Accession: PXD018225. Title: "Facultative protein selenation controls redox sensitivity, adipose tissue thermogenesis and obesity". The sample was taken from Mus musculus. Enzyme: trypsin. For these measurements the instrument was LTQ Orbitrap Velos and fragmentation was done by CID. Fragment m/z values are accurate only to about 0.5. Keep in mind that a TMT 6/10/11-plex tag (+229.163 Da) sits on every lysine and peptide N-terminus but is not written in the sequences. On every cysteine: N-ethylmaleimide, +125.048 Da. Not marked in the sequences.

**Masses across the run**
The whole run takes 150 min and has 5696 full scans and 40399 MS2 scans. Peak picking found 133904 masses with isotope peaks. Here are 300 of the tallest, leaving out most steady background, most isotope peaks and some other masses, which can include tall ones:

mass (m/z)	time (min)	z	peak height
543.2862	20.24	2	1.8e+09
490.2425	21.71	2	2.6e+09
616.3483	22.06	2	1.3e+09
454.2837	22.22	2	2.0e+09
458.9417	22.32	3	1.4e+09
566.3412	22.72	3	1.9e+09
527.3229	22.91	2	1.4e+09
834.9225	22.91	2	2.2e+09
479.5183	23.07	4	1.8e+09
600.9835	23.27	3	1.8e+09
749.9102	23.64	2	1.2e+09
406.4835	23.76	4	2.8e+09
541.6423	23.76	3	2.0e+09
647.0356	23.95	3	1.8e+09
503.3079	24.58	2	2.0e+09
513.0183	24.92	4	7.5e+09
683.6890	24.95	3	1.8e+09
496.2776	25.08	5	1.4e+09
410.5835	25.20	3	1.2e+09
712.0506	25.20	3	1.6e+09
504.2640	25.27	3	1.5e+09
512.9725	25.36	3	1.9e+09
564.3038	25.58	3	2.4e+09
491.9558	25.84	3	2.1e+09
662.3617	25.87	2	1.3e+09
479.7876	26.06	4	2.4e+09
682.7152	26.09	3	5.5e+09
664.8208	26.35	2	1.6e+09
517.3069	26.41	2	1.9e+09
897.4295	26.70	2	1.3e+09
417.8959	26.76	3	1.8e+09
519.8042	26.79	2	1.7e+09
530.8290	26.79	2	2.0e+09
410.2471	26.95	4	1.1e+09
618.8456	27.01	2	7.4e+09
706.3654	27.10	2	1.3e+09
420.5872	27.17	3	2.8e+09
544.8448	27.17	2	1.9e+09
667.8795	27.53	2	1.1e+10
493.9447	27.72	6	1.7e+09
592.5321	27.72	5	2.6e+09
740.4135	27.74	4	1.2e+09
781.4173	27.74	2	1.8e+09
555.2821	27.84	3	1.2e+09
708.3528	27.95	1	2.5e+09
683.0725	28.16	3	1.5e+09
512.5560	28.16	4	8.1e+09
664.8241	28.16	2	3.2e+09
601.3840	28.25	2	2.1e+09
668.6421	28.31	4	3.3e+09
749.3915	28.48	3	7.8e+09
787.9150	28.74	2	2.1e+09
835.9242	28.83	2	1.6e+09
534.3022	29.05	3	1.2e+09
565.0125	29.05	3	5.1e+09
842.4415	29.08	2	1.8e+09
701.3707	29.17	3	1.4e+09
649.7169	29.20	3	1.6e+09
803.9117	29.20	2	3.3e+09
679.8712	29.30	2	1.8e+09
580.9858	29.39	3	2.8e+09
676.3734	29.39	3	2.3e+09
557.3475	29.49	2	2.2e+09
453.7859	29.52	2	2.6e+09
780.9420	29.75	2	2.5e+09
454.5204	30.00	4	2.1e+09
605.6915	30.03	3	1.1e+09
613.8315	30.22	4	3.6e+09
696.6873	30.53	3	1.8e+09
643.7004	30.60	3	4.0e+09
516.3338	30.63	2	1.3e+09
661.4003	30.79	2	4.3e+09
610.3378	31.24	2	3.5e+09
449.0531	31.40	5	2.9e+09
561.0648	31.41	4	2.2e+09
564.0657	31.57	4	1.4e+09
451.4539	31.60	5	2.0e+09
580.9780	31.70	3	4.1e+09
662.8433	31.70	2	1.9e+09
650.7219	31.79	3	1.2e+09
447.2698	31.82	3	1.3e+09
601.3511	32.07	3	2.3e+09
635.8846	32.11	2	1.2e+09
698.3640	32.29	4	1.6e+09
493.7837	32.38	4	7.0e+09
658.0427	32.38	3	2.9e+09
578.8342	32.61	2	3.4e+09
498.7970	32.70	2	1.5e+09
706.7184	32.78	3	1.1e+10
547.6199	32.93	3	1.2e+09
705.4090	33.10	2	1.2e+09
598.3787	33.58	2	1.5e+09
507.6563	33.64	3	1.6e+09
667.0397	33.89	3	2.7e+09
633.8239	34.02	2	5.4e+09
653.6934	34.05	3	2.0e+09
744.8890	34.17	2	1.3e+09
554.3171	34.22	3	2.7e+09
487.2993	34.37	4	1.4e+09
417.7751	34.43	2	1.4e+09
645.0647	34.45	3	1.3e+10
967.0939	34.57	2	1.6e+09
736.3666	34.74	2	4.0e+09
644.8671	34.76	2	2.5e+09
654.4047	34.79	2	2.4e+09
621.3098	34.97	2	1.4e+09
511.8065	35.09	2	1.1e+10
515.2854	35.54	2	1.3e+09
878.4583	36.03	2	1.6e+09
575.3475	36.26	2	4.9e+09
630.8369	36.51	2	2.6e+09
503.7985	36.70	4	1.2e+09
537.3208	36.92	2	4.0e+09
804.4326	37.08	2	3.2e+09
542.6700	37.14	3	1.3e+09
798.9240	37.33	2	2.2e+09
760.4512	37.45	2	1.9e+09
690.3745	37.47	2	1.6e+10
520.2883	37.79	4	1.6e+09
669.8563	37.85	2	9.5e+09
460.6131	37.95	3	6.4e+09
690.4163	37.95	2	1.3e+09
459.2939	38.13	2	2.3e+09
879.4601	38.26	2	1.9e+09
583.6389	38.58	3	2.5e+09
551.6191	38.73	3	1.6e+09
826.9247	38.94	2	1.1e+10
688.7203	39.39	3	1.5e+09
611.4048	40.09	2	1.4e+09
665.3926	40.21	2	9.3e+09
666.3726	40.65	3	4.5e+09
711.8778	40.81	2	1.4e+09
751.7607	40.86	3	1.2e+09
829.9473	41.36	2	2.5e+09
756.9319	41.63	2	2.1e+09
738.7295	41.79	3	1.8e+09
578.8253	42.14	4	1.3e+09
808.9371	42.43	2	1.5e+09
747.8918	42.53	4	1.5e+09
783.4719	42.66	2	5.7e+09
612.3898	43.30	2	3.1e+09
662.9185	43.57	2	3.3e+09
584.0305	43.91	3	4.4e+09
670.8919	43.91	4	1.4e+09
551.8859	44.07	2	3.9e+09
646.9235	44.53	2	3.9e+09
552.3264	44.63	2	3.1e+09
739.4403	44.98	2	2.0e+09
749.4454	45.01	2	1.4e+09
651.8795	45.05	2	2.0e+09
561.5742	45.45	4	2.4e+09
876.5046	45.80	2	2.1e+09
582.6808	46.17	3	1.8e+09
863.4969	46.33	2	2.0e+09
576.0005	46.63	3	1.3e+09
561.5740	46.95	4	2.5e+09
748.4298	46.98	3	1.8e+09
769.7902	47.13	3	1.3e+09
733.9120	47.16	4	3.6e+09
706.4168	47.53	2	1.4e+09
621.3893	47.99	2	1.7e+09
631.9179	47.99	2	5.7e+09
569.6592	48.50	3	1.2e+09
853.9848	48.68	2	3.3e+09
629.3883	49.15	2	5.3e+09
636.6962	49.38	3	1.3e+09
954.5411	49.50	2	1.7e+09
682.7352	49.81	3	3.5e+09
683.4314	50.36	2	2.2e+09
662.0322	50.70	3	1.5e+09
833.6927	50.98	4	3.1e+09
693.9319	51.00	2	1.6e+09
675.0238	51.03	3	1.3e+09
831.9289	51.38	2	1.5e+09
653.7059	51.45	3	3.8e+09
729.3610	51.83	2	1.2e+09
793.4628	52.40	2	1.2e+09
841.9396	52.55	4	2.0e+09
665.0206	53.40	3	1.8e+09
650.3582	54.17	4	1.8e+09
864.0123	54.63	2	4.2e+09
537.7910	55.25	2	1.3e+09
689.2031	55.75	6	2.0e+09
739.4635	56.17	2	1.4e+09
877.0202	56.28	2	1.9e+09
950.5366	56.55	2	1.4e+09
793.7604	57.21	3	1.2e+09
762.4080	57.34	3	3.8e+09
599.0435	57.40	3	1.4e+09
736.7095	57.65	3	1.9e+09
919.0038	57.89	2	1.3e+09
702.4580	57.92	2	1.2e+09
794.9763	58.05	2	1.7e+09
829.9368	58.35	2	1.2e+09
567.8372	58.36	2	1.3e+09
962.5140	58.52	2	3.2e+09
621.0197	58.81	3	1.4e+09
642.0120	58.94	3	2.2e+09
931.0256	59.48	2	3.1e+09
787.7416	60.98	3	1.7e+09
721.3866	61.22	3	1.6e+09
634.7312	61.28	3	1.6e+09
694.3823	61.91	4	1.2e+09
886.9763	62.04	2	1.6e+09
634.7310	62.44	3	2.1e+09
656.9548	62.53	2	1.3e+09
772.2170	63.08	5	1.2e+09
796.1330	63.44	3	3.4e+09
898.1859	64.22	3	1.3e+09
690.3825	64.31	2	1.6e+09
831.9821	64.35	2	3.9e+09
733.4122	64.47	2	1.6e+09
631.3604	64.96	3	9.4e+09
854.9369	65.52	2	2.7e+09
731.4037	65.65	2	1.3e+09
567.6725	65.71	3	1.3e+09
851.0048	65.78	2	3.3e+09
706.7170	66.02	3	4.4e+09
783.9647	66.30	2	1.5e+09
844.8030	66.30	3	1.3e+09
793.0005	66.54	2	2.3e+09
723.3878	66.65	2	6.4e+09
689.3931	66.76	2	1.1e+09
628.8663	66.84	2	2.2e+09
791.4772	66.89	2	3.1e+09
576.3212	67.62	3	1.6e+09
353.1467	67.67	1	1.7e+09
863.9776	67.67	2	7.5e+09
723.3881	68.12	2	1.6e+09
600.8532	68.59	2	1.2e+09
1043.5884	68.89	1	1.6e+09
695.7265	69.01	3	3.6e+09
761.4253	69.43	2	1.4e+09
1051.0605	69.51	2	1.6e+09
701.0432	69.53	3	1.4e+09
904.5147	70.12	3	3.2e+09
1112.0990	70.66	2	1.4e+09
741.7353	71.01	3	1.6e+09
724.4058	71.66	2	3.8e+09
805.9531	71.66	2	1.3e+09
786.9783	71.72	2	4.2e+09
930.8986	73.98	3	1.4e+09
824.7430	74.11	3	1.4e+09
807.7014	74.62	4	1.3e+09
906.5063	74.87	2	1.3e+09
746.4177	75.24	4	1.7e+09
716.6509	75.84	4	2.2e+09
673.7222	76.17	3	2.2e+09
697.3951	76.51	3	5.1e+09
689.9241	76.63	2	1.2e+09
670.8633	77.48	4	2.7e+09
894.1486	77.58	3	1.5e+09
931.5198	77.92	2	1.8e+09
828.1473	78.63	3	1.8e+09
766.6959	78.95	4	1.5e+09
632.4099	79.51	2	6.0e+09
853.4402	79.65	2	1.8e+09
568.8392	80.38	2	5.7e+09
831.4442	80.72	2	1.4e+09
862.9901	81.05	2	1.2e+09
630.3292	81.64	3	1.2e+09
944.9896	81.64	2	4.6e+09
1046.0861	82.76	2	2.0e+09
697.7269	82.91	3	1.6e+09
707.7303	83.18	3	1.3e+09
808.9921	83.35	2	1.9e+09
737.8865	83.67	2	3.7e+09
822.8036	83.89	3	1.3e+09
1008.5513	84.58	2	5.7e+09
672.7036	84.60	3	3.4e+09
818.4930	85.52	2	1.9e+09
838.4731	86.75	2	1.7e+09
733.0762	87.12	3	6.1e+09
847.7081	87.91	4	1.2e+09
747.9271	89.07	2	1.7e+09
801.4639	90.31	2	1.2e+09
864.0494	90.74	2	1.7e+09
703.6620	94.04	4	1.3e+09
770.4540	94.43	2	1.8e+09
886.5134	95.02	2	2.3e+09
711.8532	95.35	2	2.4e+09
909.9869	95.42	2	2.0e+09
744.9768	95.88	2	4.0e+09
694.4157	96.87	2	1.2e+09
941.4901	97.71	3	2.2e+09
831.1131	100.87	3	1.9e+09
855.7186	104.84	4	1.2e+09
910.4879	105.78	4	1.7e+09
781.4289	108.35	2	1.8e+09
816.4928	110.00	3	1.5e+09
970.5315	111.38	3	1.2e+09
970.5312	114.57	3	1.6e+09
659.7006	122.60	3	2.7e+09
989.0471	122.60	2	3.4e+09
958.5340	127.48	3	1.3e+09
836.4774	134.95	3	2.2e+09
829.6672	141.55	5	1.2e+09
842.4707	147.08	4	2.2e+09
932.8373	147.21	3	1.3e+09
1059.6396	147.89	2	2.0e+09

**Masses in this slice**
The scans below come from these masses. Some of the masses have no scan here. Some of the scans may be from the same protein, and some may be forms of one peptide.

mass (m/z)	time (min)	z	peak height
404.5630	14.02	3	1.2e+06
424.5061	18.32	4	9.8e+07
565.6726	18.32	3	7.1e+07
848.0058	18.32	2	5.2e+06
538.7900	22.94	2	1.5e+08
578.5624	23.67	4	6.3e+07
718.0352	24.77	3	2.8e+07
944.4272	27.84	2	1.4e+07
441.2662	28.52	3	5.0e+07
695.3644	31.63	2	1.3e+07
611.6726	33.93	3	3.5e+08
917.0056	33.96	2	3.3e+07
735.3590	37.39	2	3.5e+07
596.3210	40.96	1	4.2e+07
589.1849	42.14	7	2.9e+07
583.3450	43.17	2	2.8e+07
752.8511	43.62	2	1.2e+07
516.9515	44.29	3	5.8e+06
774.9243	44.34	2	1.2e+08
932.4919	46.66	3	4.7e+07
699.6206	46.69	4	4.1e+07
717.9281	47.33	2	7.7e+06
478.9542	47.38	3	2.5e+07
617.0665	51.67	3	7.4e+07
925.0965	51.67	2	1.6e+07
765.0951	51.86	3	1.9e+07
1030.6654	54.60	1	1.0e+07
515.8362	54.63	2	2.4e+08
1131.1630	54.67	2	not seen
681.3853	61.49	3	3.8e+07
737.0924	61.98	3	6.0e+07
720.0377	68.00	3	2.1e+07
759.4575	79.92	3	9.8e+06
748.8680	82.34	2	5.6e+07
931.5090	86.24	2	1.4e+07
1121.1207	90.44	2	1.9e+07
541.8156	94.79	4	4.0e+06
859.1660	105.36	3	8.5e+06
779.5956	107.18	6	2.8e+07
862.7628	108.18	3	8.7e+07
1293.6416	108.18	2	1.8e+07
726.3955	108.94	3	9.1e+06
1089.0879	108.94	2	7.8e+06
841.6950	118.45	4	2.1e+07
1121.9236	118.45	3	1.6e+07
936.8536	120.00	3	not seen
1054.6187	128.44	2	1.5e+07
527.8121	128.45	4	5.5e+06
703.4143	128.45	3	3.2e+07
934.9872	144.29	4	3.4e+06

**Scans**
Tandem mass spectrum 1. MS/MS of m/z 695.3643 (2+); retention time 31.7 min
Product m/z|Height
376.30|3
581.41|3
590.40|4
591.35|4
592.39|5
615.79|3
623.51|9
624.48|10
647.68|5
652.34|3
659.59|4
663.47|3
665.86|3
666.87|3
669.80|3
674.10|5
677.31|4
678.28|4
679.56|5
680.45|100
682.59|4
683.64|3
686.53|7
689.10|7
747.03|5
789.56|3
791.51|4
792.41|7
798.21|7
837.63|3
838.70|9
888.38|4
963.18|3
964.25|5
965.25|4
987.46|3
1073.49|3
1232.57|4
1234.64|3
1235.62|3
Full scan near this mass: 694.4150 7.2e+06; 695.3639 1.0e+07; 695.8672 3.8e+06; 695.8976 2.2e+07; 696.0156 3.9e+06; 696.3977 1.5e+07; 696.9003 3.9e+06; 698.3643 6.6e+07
Rank 1: SFQGPAAVCR, 90%
Fragment annotation: 798.21 = y7, 1073.49 = y9, 592.39 = b3, 888.38 = b7, 987.46 = b8

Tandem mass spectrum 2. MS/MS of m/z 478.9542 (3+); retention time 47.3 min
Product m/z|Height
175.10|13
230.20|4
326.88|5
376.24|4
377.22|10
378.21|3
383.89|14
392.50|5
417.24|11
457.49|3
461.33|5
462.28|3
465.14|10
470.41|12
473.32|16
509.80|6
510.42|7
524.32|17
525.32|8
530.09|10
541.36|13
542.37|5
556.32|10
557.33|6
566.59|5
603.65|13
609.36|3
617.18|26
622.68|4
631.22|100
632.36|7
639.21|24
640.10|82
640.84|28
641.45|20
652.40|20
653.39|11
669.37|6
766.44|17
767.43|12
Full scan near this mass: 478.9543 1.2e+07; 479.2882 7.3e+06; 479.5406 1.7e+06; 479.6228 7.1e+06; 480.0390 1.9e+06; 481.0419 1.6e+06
Rank 1: FFQPLRLER, 99%
Fragment annotation: 175.10 = y1, 417.24 = y3, 392.50 = y6^2, 530.09 = y8^2, 377.22 = b1, 524.32 = b2, 652.40 = b3, 509.80 = b6^2, 566.59 = b7^2, 631.22 = b8^2, 556.32 = y4-17, 669.37 = y5-17, 766.44 = y6-17, 473.32 = precursor-18^3, 378.21 = b1 iso1, 653.39 = b3 iso1

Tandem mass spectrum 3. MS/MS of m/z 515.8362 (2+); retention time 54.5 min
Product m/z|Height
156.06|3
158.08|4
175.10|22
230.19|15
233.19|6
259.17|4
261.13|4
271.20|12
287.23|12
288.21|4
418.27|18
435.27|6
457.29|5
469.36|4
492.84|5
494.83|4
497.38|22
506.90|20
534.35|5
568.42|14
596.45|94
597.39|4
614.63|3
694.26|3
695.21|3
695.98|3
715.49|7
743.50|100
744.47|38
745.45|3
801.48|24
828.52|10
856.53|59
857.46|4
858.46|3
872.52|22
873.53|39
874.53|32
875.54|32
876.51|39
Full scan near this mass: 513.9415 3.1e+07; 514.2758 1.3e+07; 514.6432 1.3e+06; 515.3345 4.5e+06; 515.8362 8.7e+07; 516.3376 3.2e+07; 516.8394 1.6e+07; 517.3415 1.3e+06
Rank 1: GPLVFLR, 99%
Fragment annotation: 175.10 = y1, 288.21 = y2, 435.27 = y3, 534.35 = y4, 744.47 = y6, 287.23 = b1, 497.38 = b3, 596.45 = b4, 743.50 = b5, 856.53 = b6, 158.08 = y1-17, 271.20 = y2-17, 418.27 = y3-17, 259.17 = a1, 469.36 = a3, 568.42 = a4, 715.49 = a5, 828.52 = a6, 506.90 = precursor-18^2, 597.39 = b4 iso1, 745.45 = y6 iso1, 857.46 = b6 iso1

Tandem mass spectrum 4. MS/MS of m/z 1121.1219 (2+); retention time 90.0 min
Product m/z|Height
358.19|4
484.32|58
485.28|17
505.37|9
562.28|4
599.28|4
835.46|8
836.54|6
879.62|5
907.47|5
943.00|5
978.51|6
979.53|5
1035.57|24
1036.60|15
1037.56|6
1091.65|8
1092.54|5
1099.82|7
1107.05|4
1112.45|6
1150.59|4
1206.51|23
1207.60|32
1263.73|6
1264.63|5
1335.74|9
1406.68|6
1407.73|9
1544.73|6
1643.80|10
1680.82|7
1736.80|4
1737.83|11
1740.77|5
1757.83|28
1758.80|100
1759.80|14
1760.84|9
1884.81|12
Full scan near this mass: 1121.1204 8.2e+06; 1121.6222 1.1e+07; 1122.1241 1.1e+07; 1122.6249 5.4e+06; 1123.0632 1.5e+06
Rank 1: QFGPTFALDTVHVDPVIR, 99%
Fragment annotation: 484.32 = y4, 599.28 = y5, 835.46 = y7, 1035.57 = y9, 1150.59 = y10, 1263.73 = y11, 1736.80 = y16, 358.19 = b1, 505.37 = b2, 562.28 = b3, 907.47 = b6, 978.51 = b7, 1091.65 = b8, 1206.51 = b9, 1406.68 = b11, 1757.83 = b14, 1740.77 = b14-17, 485.28 = y4 iso1, 1036.60 = y9 iso1, 1092.54 = b8 iso1, 1264.63 = y11 iso1

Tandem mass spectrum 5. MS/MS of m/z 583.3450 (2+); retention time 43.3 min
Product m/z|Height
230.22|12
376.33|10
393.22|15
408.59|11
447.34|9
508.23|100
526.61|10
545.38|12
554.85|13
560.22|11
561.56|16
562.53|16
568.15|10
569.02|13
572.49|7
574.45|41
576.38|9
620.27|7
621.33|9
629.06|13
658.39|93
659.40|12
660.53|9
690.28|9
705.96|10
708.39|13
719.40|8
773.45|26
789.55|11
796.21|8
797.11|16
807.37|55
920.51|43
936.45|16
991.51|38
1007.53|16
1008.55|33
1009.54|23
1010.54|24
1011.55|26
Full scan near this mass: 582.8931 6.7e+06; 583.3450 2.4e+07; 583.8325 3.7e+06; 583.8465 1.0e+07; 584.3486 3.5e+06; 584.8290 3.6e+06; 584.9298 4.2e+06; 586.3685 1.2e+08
Rank 1: YDLSVLAR, 99%
Fragment annotation: 545.38 = y5, 658.39 = y6, 773.45 = y7, 393.22 = b1, 508.23 = b2, 621.33 = b3, 708.39 = b4, 807.37 = b5, 920.51 = b6, 991.51 = b7, 690.28 = b4-18, 574.45 = precursor-18^2, 659.40 = y6 iso1

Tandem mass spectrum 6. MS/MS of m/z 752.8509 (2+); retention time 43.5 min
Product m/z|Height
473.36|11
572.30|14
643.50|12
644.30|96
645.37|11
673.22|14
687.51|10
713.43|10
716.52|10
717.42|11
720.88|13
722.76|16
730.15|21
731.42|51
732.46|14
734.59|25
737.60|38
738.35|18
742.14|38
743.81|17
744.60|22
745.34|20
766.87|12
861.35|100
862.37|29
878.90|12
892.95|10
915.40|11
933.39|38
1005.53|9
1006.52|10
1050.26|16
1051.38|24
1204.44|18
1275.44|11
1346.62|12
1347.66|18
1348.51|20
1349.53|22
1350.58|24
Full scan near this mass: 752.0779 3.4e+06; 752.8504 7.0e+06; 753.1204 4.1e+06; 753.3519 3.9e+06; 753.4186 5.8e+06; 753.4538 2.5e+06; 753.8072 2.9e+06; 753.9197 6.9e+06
Rank 1: ACDMSAPWGGR, 99%
Fragment annotation: 572.30 = y5, 861.35 = y8, 1204.44 = y10, 644.30 = b3, 862.37 = b5, 933.39 = b6, 915.40 = b6-18, 743.81 = precursor-18^2, 645.37 = b3 iso1

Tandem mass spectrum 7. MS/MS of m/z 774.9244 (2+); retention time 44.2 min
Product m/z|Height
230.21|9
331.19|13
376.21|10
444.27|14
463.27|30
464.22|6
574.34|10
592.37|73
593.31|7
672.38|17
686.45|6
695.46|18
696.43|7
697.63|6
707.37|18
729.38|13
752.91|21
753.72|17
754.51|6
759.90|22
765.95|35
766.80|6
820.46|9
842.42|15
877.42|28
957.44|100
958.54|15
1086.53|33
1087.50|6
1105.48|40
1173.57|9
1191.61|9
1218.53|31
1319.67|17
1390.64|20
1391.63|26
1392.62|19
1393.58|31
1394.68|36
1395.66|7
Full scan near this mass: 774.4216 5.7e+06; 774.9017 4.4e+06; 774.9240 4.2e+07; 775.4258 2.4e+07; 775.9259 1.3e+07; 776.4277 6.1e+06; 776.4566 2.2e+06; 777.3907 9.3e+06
Rank 1: TLCGLDESK, 99%
Fragment annotation: 376.21 = y1, 463.27 = y2, 592.37 = y3, 707.37 = y4, 820.46 = y5, 877.42 = y6, 1105.48 = y7, 1218.53 = y8, 331.19 = b1, 444.27 = b2, 672.38 = b3, 729.38 = b4, 842.42 = b5, 957.44 = b6, 1086.53 = b7, 1173.57 = b8, 574.34 = y3-18, 765.95 = precursor-18^2, 464.22 = y2 iso1, 593.31 = y3 iso1, 958.54 = b6 iso1

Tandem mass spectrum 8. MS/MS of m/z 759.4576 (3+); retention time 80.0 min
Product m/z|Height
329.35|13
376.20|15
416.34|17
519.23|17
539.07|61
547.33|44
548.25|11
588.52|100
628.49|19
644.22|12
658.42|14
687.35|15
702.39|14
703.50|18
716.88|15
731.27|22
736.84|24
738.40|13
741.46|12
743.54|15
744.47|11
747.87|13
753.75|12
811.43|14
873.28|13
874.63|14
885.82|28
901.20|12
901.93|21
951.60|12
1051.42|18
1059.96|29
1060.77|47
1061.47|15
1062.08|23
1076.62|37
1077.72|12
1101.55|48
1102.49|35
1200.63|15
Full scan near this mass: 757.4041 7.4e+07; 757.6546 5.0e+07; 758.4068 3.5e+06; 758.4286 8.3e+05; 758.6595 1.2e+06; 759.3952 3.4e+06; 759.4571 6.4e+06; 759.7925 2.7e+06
Rank 1: ENALSELDVPFKVK, 99%
Fragment annotation: 376.20 = y1, 1076.62 = y5, 539.07 = y5^2, 588.52 = y6^2, 702.39 = y8^2, 329.35 = b4^2, 873.28 = b6, 1101.55 = b8, 1200.63 = b9, 901.93 = b12^2, 753.75 = precursor-18^3, 1077.72 = y5 iso1, 1102.49 = b8 iso1

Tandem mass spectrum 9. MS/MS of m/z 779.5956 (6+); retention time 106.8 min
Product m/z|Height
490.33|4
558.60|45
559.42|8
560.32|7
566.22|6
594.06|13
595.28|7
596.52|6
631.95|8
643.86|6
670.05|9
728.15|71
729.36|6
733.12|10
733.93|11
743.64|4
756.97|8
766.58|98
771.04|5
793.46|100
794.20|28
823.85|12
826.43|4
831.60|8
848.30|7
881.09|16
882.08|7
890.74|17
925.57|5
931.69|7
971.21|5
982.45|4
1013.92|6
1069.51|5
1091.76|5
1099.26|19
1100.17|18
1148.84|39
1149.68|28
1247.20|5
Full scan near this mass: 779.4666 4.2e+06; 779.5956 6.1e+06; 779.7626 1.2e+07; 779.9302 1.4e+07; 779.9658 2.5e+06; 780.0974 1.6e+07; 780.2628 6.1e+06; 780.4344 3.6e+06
Rank 1: FVPREEGPYEVEVTYDGVPVPGSPFPLEAVAPTKPSK, 90%
Fragment annotation: 558.60 = y6^2, 594.06 = y7^2, 743.64 = y10^2, 793.46 = y19^3, 831.60 = b12^2, 881.09 = b13^2, 931.69 = b14^2, 1099.26 = b17^2, 1148.84 = b18^2

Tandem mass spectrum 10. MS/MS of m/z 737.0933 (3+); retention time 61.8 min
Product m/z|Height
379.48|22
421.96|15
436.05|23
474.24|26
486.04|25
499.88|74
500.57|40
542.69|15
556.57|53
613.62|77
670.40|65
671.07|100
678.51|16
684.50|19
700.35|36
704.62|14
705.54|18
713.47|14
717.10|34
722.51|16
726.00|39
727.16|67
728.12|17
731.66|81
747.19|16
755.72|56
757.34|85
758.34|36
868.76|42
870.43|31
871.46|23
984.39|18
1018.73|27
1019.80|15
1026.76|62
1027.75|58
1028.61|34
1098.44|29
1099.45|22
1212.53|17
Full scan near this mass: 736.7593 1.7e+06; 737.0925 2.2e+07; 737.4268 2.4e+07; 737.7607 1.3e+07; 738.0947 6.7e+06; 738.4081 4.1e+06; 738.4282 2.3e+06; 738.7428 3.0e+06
Rank 1: KLGLQLNNLGPEACR, 99%
Fragment annotation: 474.24 = y3, 700.35 = y5, 757.34 = y6, 870.43 = y7, 984.39 = y8, 1098.44 = y9, 499.88 = b5^2, 556.57 = b6^2, 613.62 = b7^2, 868.76 = b12^2, 379.48 = b3^2 or y6^2, 436.05 = b4^2 or y7^2, 670.40 = y11^2 or b8^2, 727.16 = b9^2 or y12^2, 755.72 = b10^2 or y13^2, 758.34 = y6 iso1, 1099.45 = y9 iso1

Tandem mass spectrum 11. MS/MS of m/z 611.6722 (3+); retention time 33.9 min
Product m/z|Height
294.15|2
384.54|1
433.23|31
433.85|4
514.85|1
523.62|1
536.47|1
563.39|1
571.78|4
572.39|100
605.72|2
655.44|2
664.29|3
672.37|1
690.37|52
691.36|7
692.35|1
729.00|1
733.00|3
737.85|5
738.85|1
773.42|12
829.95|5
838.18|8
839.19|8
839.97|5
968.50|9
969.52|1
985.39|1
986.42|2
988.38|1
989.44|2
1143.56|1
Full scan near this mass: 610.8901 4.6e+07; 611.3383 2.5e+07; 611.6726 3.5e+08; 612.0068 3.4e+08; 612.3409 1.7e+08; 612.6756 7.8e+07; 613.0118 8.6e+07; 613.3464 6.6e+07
Rank 1: KYDYDPSFAIR, 99%
Fragment annotation: 690.37 = y6, 968.50 = y8, 433.23 = b3^2, 1143.56 = b5, 572.39 = b5^2, 664.29 = b7^2, 737.85 = b8^2, 773.42 = b9^2, 829.95 = b10^2, 605.72 = precursor-18^3, 691.36 = y6 iso1, 969.52 = y8 iso1

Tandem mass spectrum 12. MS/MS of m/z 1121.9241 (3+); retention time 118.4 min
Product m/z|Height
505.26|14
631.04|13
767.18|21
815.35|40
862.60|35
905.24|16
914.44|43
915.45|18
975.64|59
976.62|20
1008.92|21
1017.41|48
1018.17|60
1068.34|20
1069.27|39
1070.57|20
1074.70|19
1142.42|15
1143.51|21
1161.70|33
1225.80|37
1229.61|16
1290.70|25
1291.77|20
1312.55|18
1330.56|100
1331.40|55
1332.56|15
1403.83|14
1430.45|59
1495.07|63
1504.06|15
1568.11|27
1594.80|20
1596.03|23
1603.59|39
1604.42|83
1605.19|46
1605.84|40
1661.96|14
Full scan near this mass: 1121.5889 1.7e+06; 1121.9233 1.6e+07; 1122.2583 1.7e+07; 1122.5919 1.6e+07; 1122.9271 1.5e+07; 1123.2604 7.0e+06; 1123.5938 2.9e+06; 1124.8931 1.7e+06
Rank 1: GTCAQVCSTPQFEELESVLKEK, 99%
Fragment annotation: 505.26 = y2, 862.60 = y3, 975.64 = y4, 1074.70 = y5, 1161.70 = y6, 1290.70 = y7, 1403.83 = y8, 767.18 = y9^2, 1661.96 = y10, 905.24 = y11^2, 1017.41 = y13^2, 1068.34 = y14^2, 1225.80 = y16^2, 815.35 = b5, 914.44 = b6, 1142.42 = b7, 1229.61 = b8, 1330.56 = b9, 1430.45 = b20^2, 1495.07 = b21^2, 1312.55 = b9-18, 915.45 = b6 iso1, 976.62 = y4 iso1, 1291.77 = y7 iso1, 1331.40 = b9 iso1

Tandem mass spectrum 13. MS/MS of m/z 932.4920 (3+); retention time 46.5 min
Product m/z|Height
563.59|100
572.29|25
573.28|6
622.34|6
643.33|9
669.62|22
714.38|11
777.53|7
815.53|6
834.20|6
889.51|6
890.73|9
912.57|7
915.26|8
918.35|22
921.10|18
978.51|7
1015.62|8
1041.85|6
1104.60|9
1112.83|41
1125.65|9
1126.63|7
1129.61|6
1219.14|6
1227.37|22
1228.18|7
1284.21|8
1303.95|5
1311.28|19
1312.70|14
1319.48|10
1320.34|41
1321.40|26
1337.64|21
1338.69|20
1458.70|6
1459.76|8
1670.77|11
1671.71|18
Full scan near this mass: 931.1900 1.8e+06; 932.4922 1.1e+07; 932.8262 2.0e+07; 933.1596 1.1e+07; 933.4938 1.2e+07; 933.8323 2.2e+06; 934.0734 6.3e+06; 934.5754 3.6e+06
Rank 1: IGGDAATTVNNNTPDFGFGGQKR, 99%
Fragment annotation: 978.51 = y7, 1125.65 = y8, 563.59 = y8^2, 1337.64 = y10, 669.62 = y10^2, 834.20 = y13^2, 890.73 = y14^2, 1041.85 = y17^2, 1112.83 = y19^2, 1227.37 = y22^2, 572.29 = b4, 643.33 = b5, 714.38 = b6, 815.53 = b7, 1015.62 = b9, 1129.61 = b10, 622.34 = b11^2, 1458.70 = b13, 1670.77 = b15, 1311.28 = b22^2, 573.28 = b4 iso1, 1126.63 = y8 iso1, 1338.69 = y10 iso1

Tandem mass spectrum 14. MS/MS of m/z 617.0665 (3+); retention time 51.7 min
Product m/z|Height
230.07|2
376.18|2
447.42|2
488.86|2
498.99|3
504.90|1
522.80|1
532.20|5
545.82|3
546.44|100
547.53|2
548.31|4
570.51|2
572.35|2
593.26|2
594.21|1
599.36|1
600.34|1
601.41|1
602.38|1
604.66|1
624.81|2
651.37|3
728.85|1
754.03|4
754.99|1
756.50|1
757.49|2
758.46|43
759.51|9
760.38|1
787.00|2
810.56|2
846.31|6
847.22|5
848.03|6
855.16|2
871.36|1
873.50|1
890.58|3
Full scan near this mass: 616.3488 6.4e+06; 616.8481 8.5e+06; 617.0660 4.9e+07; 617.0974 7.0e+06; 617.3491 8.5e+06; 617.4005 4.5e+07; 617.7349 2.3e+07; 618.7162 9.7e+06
Rank 1: IYLKDPITAK, 99%
Fragment annotation: 376.18 = y1, 548.31 = y3, 758.46 = y5, 754.03 = y9^2, 488.86 = b4^2, 546.44 = b5^2, 651.37 = b7^2, 759.51 = y5 iso1

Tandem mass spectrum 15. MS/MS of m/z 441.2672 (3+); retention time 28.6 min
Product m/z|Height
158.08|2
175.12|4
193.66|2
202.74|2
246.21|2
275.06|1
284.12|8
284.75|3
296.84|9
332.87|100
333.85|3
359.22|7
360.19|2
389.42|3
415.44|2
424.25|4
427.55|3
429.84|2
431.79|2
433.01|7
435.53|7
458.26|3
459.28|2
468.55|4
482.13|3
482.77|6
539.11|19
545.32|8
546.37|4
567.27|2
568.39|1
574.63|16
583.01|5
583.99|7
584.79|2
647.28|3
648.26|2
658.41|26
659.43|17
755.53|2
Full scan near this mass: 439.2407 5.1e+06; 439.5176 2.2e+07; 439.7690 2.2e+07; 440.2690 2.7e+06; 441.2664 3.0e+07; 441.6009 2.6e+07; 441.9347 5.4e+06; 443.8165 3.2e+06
Rank 1: RYDLSVLAR, 99%
Fragment annotation: 175.12 = y1, 359.22 = y3, 458.26 = y4, 545.32 = y5, 658.41 = y6, 332.87 = b3^2, 389.42 = b4^2, 539.11 = b7^2, 574.63 = b8^2, 647.28 = b3-17, 360.19 = y3 iso1

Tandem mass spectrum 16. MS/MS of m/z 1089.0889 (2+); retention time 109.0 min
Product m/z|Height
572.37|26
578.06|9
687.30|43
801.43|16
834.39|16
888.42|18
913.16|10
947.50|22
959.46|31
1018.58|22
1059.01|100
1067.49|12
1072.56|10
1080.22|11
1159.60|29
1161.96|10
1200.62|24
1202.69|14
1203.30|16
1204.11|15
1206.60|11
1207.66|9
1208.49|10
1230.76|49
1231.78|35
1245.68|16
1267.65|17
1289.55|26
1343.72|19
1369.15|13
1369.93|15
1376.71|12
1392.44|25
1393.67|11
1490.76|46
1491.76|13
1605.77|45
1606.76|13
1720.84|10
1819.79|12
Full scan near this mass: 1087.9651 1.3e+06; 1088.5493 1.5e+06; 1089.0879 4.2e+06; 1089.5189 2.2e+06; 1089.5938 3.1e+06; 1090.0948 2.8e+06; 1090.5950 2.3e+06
Rank 1: QVDDFLASIASPSTEVLR, 99%
Fragment annotation: 801.43 = y7, 888.42 = y8, 959.46 = y9, 1072.56 = y10, 1159.60 = y11, 1230.76 = y12, 1343.72 = y13, 1490.76 = y14, 1605.77 = y15, 1720.84 = y16, 1819.79 = y17, 572.37 = b3, 687.30 = b4, 834.39 = b5, 947.50 = b6, 1018.58 = b7, 1289.55 = b10, 1376.71 = b11, 1200.62 = b9-18, 1080.22 = precursor-18^2, 1231.78 = y12 iso1, 1491.76 = y14 iso1, 1606.76 = y15 iso1

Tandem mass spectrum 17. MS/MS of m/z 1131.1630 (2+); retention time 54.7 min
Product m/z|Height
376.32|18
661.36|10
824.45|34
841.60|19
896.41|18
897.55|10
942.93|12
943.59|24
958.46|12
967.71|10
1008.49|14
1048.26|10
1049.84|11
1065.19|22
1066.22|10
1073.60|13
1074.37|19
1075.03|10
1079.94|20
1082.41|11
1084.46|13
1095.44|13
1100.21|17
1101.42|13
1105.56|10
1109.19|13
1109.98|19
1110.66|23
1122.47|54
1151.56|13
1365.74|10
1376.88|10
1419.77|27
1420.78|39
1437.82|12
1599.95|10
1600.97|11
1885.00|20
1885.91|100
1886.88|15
Rank 1: not identified

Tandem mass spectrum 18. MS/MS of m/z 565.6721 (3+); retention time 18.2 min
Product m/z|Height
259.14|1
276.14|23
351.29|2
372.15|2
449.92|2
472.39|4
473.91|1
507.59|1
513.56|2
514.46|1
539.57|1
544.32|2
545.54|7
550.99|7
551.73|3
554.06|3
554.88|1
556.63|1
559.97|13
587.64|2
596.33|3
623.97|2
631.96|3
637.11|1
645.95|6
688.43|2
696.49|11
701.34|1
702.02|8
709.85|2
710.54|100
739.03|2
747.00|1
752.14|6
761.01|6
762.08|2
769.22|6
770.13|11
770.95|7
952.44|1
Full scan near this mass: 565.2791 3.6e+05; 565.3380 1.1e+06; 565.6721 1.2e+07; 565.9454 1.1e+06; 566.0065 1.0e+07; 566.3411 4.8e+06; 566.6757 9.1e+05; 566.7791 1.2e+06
Rank 1: KRAEFTVETR, 99%
Fragment annotation: 276.14 = y2, 472.39 = b4^2, 596.33 = b6^2, 645.95 = b7^2, 710.54 = b8^2, 761.01 = b9^2, 559.97 = precursor-18^3

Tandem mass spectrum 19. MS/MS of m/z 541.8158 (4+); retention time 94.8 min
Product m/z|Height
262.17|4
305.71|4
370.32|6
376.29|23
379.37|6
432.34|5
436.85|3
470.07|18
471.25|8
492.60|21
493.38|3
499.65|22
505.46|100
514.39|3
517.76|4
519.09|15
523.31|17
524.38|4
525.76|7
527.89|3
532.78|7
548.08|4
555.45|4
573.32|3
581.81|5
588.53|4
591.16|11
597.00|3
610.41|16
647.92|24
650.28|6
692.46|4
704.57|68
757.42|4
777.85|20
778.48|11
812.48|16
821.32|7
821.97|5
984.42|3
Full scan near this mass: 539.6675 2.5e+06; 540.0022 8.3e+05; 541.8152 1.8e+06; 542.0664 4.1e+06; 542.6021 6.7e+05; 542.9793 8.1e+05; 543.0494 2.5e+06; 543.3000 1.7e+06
Rank 1: HPADFRDIILFSFK, 99%
Fragment annotation: 376.29 = y1, 523.31 = y2, 262.17 = y2^2, 610.41 = y3, 305.71 = y3^2, 757.42 = y4, 379.37 = y4^2, 492.60 = y6^2, 650.28 = b4, 647.92 = b9^2, 704.57 = b10^2, 470.07 = b10^3, 777.85 = b11^2, 519.09 = b11^3, 505.46 = y2-18, 812.48 = b12-18^2, 591.16 = b8^2 or b13-18^3, 524.38 = y2 iso1

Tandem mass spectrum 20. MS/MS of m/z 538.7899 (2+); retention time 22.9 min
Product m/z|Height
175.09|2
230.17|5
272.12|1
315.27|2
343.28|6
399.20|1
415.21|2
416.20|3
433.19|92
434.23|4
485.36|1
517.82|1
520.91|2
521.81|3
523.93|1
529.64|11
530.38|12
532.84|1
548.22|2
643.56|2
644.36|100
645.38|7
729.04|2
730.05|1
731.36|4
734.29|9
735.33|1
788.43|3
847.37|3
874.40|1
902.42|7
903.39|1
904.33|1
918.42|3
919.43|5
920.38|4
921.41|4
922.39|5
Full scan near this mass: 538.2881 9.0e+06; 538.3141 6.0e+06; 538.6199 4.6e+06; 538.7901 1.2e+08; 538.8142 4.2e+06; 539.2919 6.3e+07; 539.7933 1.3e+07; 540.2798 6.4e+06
Rank 1: LWDSGNR, 99%
Fragment annotation: 175.09 = y1, 433.19 = y4, 734.29 = y6, 343.28 = b1, 644.36 = b3, 731.36 = b4, 788.43 = b5, 902.42 = b6, 415.21 = y4-18, 416.20 = y4-17, 315.27 = a1, 529.64 = precursor-18^2, 434.23 = y4 iso1, 645.38 = b3 iso1, 735.33 = y6 iso1, 903.39 = b6 iso1

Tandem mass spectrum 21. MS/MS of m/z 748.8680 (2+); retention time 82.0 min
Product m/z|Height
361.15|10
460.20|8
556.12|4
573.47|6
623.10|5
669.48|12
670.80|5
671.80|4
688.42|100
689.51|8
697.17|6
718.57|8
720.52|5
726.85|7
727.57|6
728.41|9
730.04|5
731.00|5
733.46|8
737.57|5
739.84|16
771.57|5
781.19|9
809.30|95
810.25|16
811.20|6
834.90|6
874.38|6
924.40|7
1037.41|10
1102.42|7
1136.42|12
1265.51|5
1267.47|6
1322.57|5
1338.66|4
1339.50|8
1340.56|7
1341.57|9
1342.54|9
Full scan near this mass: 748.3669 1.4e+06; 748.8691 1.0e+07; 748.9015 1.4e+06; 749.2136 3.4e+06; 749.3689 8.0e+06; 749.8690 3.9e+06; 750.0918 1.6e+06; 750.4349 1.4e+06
Rank 1: MVLDWCYGR, 99%
Fragment annotation: 623.10 = y4, 809.30 = y5, 924.40 = y6, 1037.41 = y7, 1136.42 = y8, 361.15 = b1, 460.20 = b2, 573.47 = b3, 688.42 = b4, 874.38 = b5, 1102.42 = b6, 1265.51 = b7, 1322.57 = b8, 739.84 = precursor-18^2, 689.51 = b4 iso1, 810.25 = y5 iso1

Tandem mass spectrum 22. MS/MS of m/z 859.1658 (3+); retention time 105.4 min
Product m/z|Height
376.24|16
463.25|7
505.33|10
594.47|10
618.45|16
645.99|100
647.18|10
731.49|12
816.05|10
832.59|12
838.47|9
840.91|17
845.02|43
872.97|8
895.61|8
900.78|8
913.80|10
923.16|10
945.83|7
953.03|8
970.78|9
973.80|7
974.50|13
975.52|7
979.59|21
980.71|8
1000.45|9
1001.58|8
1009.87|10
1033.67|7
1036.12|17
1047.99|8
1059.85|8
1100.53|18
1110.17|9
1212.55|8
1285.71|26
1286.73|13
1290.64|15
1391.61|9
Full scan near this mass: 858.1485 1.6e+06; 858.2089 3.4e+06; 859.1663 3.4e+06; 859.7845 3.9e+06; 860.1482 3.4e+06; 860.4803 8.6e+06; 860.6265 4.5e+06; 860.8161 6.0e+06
Rank 1: AREYLISLDPENLTLLEK, 99%
Fragment annotation: 376.24 = y1, 505.33 = y2, 618.45 = y3, 731.49 = y4, 832.59 = y5, 1285.71 = y9, 1290.64 = b9, 645.99 = b9^2, 816.05 = b12^2, 872.97 = b13^2, 923.16 = b14^2, 979.59 = b15^2, 1036.12 = b16^2, 1100.53 = b17^2, 970.78 = b15-18^2, 1286.73 = y9 iso1

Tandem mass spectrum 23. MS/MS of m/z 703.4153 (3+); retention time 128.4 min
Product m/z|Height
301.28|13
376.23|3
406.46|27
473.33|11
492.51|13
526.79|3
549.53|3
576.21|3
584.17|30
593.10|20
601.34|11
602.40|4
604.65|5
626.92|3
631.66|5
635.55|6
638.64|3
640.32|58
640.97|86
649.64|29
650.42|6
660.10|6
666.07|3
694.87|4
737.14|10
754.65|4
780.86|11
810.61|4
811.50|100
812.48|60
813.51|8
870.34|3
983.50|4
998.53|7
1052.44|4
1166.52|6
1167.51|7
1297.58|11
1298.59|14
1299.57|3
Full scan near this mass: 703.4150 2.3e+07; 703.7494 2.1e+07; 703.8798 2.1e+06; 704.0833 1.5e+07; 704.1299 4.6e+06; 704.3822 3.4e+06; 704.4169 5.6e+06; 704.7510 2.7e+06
Rank 1: DALCLINSIPLPQK, 90%
Fragment annotation: 376.23 = y1, 601.34 = y3, 301.28 = y3^2, 811.50 = y5, 406.46 = y5^2, 870.34 = b5, 983.50 = b6, 492.51 = b6^2, 549.53 = b7^2, 593.10 = b8^2, 1297.58 = b9, 649.64 = b9^2, 754.65 = b11^2, 1166.52 = b8-18, 1167.51 = b8-17, 640.32 = b9-18^2, 602.40 = y3 iso1, 812.48 = y5 iso1

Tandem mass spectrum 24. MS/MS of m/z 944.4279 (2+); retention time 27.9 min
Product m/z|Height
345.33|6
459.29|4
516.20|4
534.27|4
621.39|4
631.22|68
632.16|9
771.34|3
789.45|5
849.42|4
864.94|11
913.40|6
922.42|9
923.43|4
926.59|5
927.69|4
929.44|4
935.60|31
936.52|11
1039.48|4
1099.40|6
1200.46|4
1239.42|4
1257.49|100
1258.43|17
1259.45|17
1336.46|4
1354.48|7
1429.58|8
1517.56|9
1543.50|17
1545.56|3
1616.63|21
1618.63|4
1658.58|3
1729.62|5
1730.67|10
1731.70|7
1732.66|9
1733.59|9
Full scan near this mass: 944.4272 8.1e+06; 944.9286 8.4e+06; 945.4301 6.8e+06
Rank 1: DNGN[Deamidated]GTYSCSYVPR, 99%
Fragment annotation: 534.27 = y4, 621.39 = y5, 849.42 = y6, 1099.40 = y8, 1200.46 = y9, 1257.49 = y10, 1429.58 = y12, 1543.50 = y13, 345.33 = b1, 459.29 = b2, 631.22 = b4, 789.45 = b6, 1039.48 = b8, 1354.48 = b10, 1517.56 = b11, 1616.63 = b12, 771.34 = b6-18, 1336.46 = b10-18, 935.60 = precursor-18^2, 632.16 = b4 iso1, 1258.43 = y10 iso1

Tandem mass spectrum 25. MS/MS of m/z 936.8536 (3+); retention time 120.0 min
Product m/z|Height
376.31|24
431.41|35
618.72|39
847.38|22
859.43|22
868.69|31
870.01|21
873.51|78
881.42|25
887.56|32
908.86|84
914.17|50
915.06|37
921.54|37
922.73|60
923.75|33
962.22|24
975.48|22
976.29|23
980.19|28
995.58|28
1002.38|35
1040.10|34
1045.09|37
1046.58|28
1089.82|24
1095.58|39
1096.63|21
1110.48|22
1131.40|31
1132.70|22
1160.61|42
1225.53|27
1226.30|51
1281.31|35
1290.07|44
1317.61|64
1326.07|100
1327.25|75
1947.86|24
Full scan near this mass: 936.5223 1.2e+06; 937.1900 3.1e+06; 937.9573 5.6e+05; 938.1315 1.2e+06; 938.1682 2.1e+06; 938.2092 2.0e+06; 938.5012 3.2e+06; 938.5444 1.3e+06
Rank 1: QMQLEN[Deamidated]VSVALEFLDRESIK, 85% / QMQLENVSVALEFLDRESIK via the M+1 peak, 5%
Fragment annotation under the best match: 376.31 = y1, 431.41 = y5^2, 1089.82 = y7, 868.69 = y13^2, 975.48 = y15^2, 1040.10 = y16^2, 1226.30 = y19^2, 859.43 = b5, 1947.86 = b15, 1132.70 = a8

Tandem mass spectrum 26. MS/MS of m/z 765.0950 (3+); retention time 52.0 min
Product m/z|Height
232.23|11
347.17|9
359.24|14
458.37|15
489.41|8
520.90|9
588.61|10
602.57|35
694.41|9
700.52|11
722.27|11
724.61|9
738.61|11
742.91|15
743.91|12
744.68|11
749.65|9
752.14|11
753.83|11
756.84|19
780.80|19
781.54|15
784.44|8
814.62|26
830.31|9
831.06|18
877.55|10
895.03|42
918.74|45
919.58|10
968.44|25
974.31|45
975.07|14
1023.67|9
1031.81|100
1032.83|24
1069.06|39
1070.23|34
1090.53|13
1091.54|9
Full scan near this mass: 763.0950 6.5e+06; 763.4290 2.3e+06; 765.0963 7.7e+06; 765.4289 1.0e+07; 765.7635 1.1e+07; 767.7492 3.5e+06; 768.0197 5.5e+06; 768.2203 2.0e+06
Rank 1: EVPAGKYPFIVTADDGR, 99%
Fragment annotation: 232.23 = y2, 347.17 = y3, 1090.53 = y10, 918.74 = y15^2, 968.44 = y16^2, 359.24 = b1, 458.37 = b2, 520.90 = b6^2, 602.57 = b7^2, 724.61 = b9^2, 974.31 = b14^2, 1031.81 = b15^2, 1023.67 = b6-17, 1091.54 = y10 iso1

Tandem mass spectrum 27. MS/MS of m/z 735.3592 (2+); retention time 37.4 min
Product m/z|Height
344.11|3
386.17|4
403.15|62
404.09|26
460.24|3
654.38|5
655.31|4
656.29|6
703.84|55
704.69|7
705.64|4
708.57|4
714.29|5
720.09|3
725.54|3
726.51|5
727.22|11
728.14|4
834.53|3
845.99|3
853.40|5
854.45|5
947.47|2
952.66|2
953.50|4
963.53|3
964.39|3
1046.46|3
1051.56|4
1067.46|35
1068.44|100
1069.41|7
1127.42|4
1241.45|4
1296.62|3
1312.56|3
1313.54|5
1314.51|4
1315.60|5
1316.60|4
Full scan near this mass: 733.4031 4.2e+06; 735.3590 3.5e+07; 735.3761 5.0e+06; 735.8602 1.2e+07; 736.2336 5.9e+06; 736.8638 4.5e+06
Rank 1: NYFAQVDCR, 99%
Fragment annotation: 403.15 = y2, 963.53 = y7, 344.11 = b1, 654.38 = b3, 725.54 = b4, 853.40 = b5, 952.66 = b6, 1067.46 = b7, 386.17 = y2-17, 726.51 = precursor-18^2

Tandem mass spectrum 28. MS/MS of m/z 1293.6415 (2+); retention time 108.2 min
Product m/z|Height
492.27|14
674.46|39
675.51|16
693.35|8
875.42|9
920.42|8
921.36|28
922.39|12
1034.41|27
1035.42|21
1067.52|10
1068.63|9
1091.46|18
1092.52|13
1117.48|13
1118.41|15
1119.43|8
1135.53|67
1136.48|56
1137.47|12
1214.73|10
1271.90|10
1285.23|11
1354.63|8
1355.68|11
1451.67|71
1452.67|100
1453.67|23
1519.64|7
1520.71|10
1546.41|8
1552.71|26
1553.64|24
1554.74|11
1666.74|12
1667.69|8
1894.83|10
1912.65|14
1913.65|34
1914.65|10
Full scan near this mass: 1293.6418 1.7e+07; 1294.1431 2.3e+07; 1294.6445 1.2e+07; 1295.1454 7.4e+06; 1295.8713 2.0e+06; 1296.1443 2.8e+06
Rank 1: FDSNCITPGTEFMDNLAK, 99%
Fragment annotation: 674.46 = y4, 920.42 = y6, 1067.52 = y7, 1354.63 = y10, 1451.67 = y11, 1552.71 = y12, 492.27 = b2, 693.35 = b4, 921.36 = b5, 1034.41 = b6, 1135.53 = b7, 1519.64 = b11, 1666.74 = b12, 1912.65 = b14, 1117.48 = b7-18, 1118.41 = b7-17, 1894.83 = b14-18, 675.51 = y4 iso1, 922.39 = b5 iso1, 1035.42 = b6 iso1, 1119.43 = b7-17 iso1, 1136.48 = b7 iso1, 1553.64 = y12 iso1, 1667.69 = b12 iso1

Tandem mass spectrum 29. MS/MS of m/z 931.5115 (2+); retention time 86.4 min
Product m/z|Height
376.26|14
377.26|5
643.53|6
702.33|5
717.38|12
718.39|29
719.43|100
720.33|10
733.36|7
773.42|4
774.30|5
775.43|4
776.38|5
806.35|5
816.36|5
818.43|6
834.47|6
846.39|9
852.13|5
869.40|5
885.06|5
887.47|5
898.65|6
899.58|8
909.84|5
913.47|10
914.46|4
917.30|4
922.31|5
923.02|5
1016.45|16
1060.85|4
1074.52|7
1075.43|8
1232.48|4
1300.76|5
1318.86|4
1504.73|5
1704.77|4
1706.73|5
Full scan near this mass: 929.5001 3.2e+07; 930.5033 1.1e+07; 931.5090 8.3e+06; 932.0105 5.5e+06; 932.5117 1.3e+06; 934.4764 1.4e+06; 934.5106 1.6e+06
Rank 1: QGFGNLPICMAK, 90%
Fragment annotation: 376.26 = y1, 806.35 = y4, 1016.45 = y6, 1300.76 = y9, 1504.73 = y11, 733.36 = b5, 846.39 = b6, 818.43 = a6, 377.26 = y1 iso1

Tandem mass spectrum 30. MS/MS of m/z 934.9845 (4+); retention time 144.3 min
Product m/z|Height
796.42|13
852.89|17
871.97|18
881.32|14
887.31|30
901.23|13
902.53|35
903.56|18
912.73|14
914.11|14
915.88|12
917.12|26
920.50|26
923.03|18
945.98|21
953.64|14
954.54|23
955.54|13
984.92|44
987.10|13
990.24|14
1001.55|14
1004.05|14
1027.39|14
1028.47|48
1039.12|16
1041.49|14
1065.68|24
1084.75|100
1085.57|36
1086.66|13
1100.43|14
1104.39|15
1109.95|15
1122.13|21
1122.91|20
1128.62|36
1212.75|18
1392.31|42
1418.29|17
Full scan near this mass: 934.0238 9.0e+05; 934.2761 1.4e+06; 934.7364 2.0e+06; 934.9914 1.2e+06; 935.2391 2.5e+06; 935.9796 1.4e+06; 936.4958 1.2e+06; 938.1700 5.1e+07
Rank 1: none found

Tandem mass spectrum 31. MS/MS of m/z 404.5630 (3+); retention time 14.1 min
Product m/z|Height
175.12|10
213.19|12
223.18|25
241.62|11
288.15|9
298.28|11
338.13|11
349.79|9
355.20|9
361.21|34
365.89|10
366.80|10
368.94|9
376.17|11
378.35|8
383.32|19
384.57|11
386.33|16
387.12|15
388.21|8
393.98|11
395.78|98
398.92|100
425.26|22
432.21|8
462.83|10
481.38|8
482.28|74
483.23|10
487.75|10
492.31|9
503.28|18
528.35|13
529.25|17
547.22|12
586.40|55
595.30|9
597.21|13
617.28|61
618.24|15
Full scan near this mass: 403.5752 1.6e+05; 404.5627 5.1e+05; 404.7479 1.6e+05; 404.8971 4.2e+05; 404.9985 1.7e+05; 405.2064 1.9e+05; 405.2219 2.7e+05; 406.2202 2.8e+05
Rank 1: DSANIGHLR, 99%
Fragment annotation: 175.12 = y1, 288.15 = y2, 425.26 = y3, 482.28 = y4, 241.62 = y4^2, 595.30 = y5, 298.28 = y5^2, 355.20 = y6^2, 432.21 = b2, 503.28 = b3, 617.28 = b4, 365.89 = b5^2, 462.83 = b7^2, 398.92 = precursor-18^3, 483.23 = y4 iso1, 618.24 = b4 iso1

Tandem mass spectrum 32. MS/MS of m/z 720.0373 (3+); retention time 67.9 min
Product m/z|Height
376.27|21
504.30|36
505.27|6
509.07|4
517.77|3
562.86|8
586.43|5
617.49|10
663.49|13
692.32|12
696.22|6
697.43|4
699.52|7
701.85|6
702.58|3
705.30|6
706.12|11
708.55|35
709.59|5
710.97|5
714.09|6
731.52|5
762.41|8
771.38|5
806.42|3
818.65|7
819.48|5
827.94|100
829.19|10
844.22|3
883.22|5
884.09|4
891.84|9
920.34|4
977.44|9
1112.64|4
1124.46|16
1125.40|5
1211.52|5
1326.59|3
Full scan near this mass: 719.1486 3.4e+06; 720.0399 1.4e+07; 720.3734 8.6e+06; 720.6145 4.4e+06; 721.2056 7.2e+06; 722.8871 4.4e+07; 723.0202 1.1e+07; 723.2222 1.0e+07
Rank 1: YGEICGFSDTNLQK, 99%
Fragment annotation: 376.27 = y1, 504.30 = y2, 617.49 = y3, 731.52 = y4, 517.77 = y7^2, 692.32 = b4, 920.34 = b5, 977.44 = b6, 1124.46 = b7, 562.86 = b7^2, 1211.52 = b8, 1326.59 = b9, 663.49 = b9^2, 771.38 = b11^2, 827.94 = b12^2, 891.84 = b13^2, 705.30 = b10-18^2, 762.41 = b11-18^2, 505.27 = y2 iso1, 1125.40 = b7 iso1

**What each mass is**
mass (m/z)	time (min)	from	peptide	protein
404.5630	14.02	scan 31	DSANIGHLR	Vps13c
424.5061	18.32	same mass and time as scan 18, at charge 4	KRAEFTVETR	Flna
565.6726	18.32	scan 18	KRAEFTVETR	Flna
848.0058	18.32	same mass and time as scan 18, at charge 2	KRAEFTVETR	Flna
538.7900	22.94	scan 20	LWDSGNR	Lonp1
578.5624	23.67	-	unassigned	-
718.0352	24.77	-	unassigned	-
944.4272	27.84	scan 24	DNGN[Deamidated]GTYSCSYVPR	Flna
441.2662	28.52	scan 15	RYDLSVLAR	Igf2r
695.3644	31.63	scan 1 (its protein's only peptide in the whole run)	SFQGPAAVCR	Lysmd4 (rests on one peptide)
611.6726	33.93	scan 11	KYDYDPSFAIR	Nt5dc2
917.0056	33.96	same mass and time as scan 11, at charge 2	KYDYDPSFAIR	Nt5dc2
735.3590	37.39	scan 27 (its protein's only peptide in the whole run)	NYFAQVDCR	Anapc5 (rests on one peptide)
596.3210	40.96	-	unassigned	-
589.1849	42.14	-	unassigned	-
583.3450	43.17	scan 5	YDLSVLAR	Igf2r
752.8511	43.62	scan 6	ACDMSAPWGGR	Lonp1
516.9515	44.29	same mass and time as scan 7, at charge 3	TLCGLDESK	Lonp1
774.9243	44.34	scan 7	TLCGLDESK	Lonp1
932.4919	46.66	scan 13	IGGDAATTVNNNTPDFGFGGQKR	Khsrp
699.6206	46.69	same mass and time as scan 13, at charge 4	IGGDAATTVNNNTPDFGFGGQKR	Khsrp
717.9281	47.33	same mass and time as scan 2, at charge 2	FFQPLRLER	Mgat4b
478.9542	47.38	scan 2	FFQPLRLER	Mgat4b
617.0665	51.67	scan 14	IYLKDPITAK	Vps13c
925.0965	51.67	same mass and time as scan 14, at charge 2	IYLKDPITAK	Vps13c
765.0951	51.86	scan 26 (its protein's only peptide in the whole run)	EVPAGKYPFIVTADDGR	Nt5e (rests on one peptide)
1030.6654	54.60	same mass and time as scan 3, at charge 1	GPLVFLR	Gfm2
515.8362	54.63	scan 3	GPLVFLR	Gfm2
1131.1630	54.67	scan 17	unassigned	-
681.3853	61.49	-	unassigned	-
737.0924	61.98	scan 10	KLGLQLNNLGPEACR	Nlrx1
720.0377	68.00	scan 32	YGEICGFSDTNLQK	Nlrx1
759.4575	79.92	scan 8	ENALSELDVPFKVK	Vps13c
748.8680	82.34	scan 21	MVLDWCYGR	Nlrx1
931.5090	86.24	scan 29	QGFGNLPICMAK	Mthfd1 (or a close relative)
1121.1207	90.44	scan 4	QFGPTFALDTVHVDPVIR	Nlrx1
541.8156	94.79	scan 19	HPADFRDIILFSFK	Vps13c
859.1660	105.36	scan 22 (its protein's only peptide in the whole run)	AREYLISLDPENLTLLEK	Crot (rests on one peptide)
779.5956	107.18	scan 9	FVPREEGPYEVEVTYDGVPVPGSPFPLEAVAPTKPSK	Flna
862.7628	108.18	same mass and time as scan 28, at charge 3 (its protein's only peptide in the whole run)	FDSNCITPGTEFMDNLAK	Xrn2 (rests on one peptide)
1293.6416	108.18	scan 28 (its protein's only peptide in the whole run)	FDSNCITPGTEFMDNLAK	Xrn2 (rests on one peptide)
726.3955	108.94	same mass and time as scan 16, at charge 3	QVDDFLASIASPSTEVLR	Ppip5k2
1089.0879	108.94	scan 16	QVDDFLASIASPSTEVLR	Ppip5k2
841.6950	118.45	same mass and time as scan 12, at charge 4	GTCAQVCSTPQFEELESVLKEK	Ktn1
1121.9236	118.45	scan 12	GTCAQVCSTPQFEELESVLKEK	Ktn1
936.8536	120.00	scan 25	QMQLEN[Deamidated]VSVALEFLDRESIK	Flna
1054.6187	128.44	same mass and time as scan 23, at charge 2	DALCLINSIPLPQK	Vps13c
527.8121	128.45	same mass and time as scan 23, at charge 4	DALCLINSIPLPQK	Vps13c
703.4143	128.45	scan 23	DALCLINSIPLPQK	Vps13c
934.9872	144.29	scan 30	unassigned	-

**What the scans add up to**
- Scans 4, 10, 21 and 32: 4 peptides of NLR family member X1 (Nlrx1, Q3TL44). These scans cover residues 99-116, 179-187, 306-319 and 754-768 of its 975 residues.
- Scans 5 and 15: 2 peptides of Cation-independent mannose-6-phosphate receptor (Igf2r, Q07113). These scans cover residues 478-486 of its 2483 residues.
- Scans 6, 7 and 20: 3 peptides of Lon protease homolog, mitochondrial (Lonp1, Q8CGK3). These scans cover residues 45-55, 66-72 and 669-677 of its 949 residues.
- Scans 8, 14, 19, 23 and 31: 5 peptides of Intermembrane lipid transfer protein VPS13C (Vps13c, Q8BX70). These scans cover residues 45-58, 823-836, 2788-2801, 3696-3704 and 3706-3715 of its 3748 residues.
- Scans 9, 18, 24 and 25: 4 peptides of Filamin-A (Flna, Q8BTM8). These scans cover residues 101-120, 300-309, 725-738 and 1033-1069 of its 2647 residues.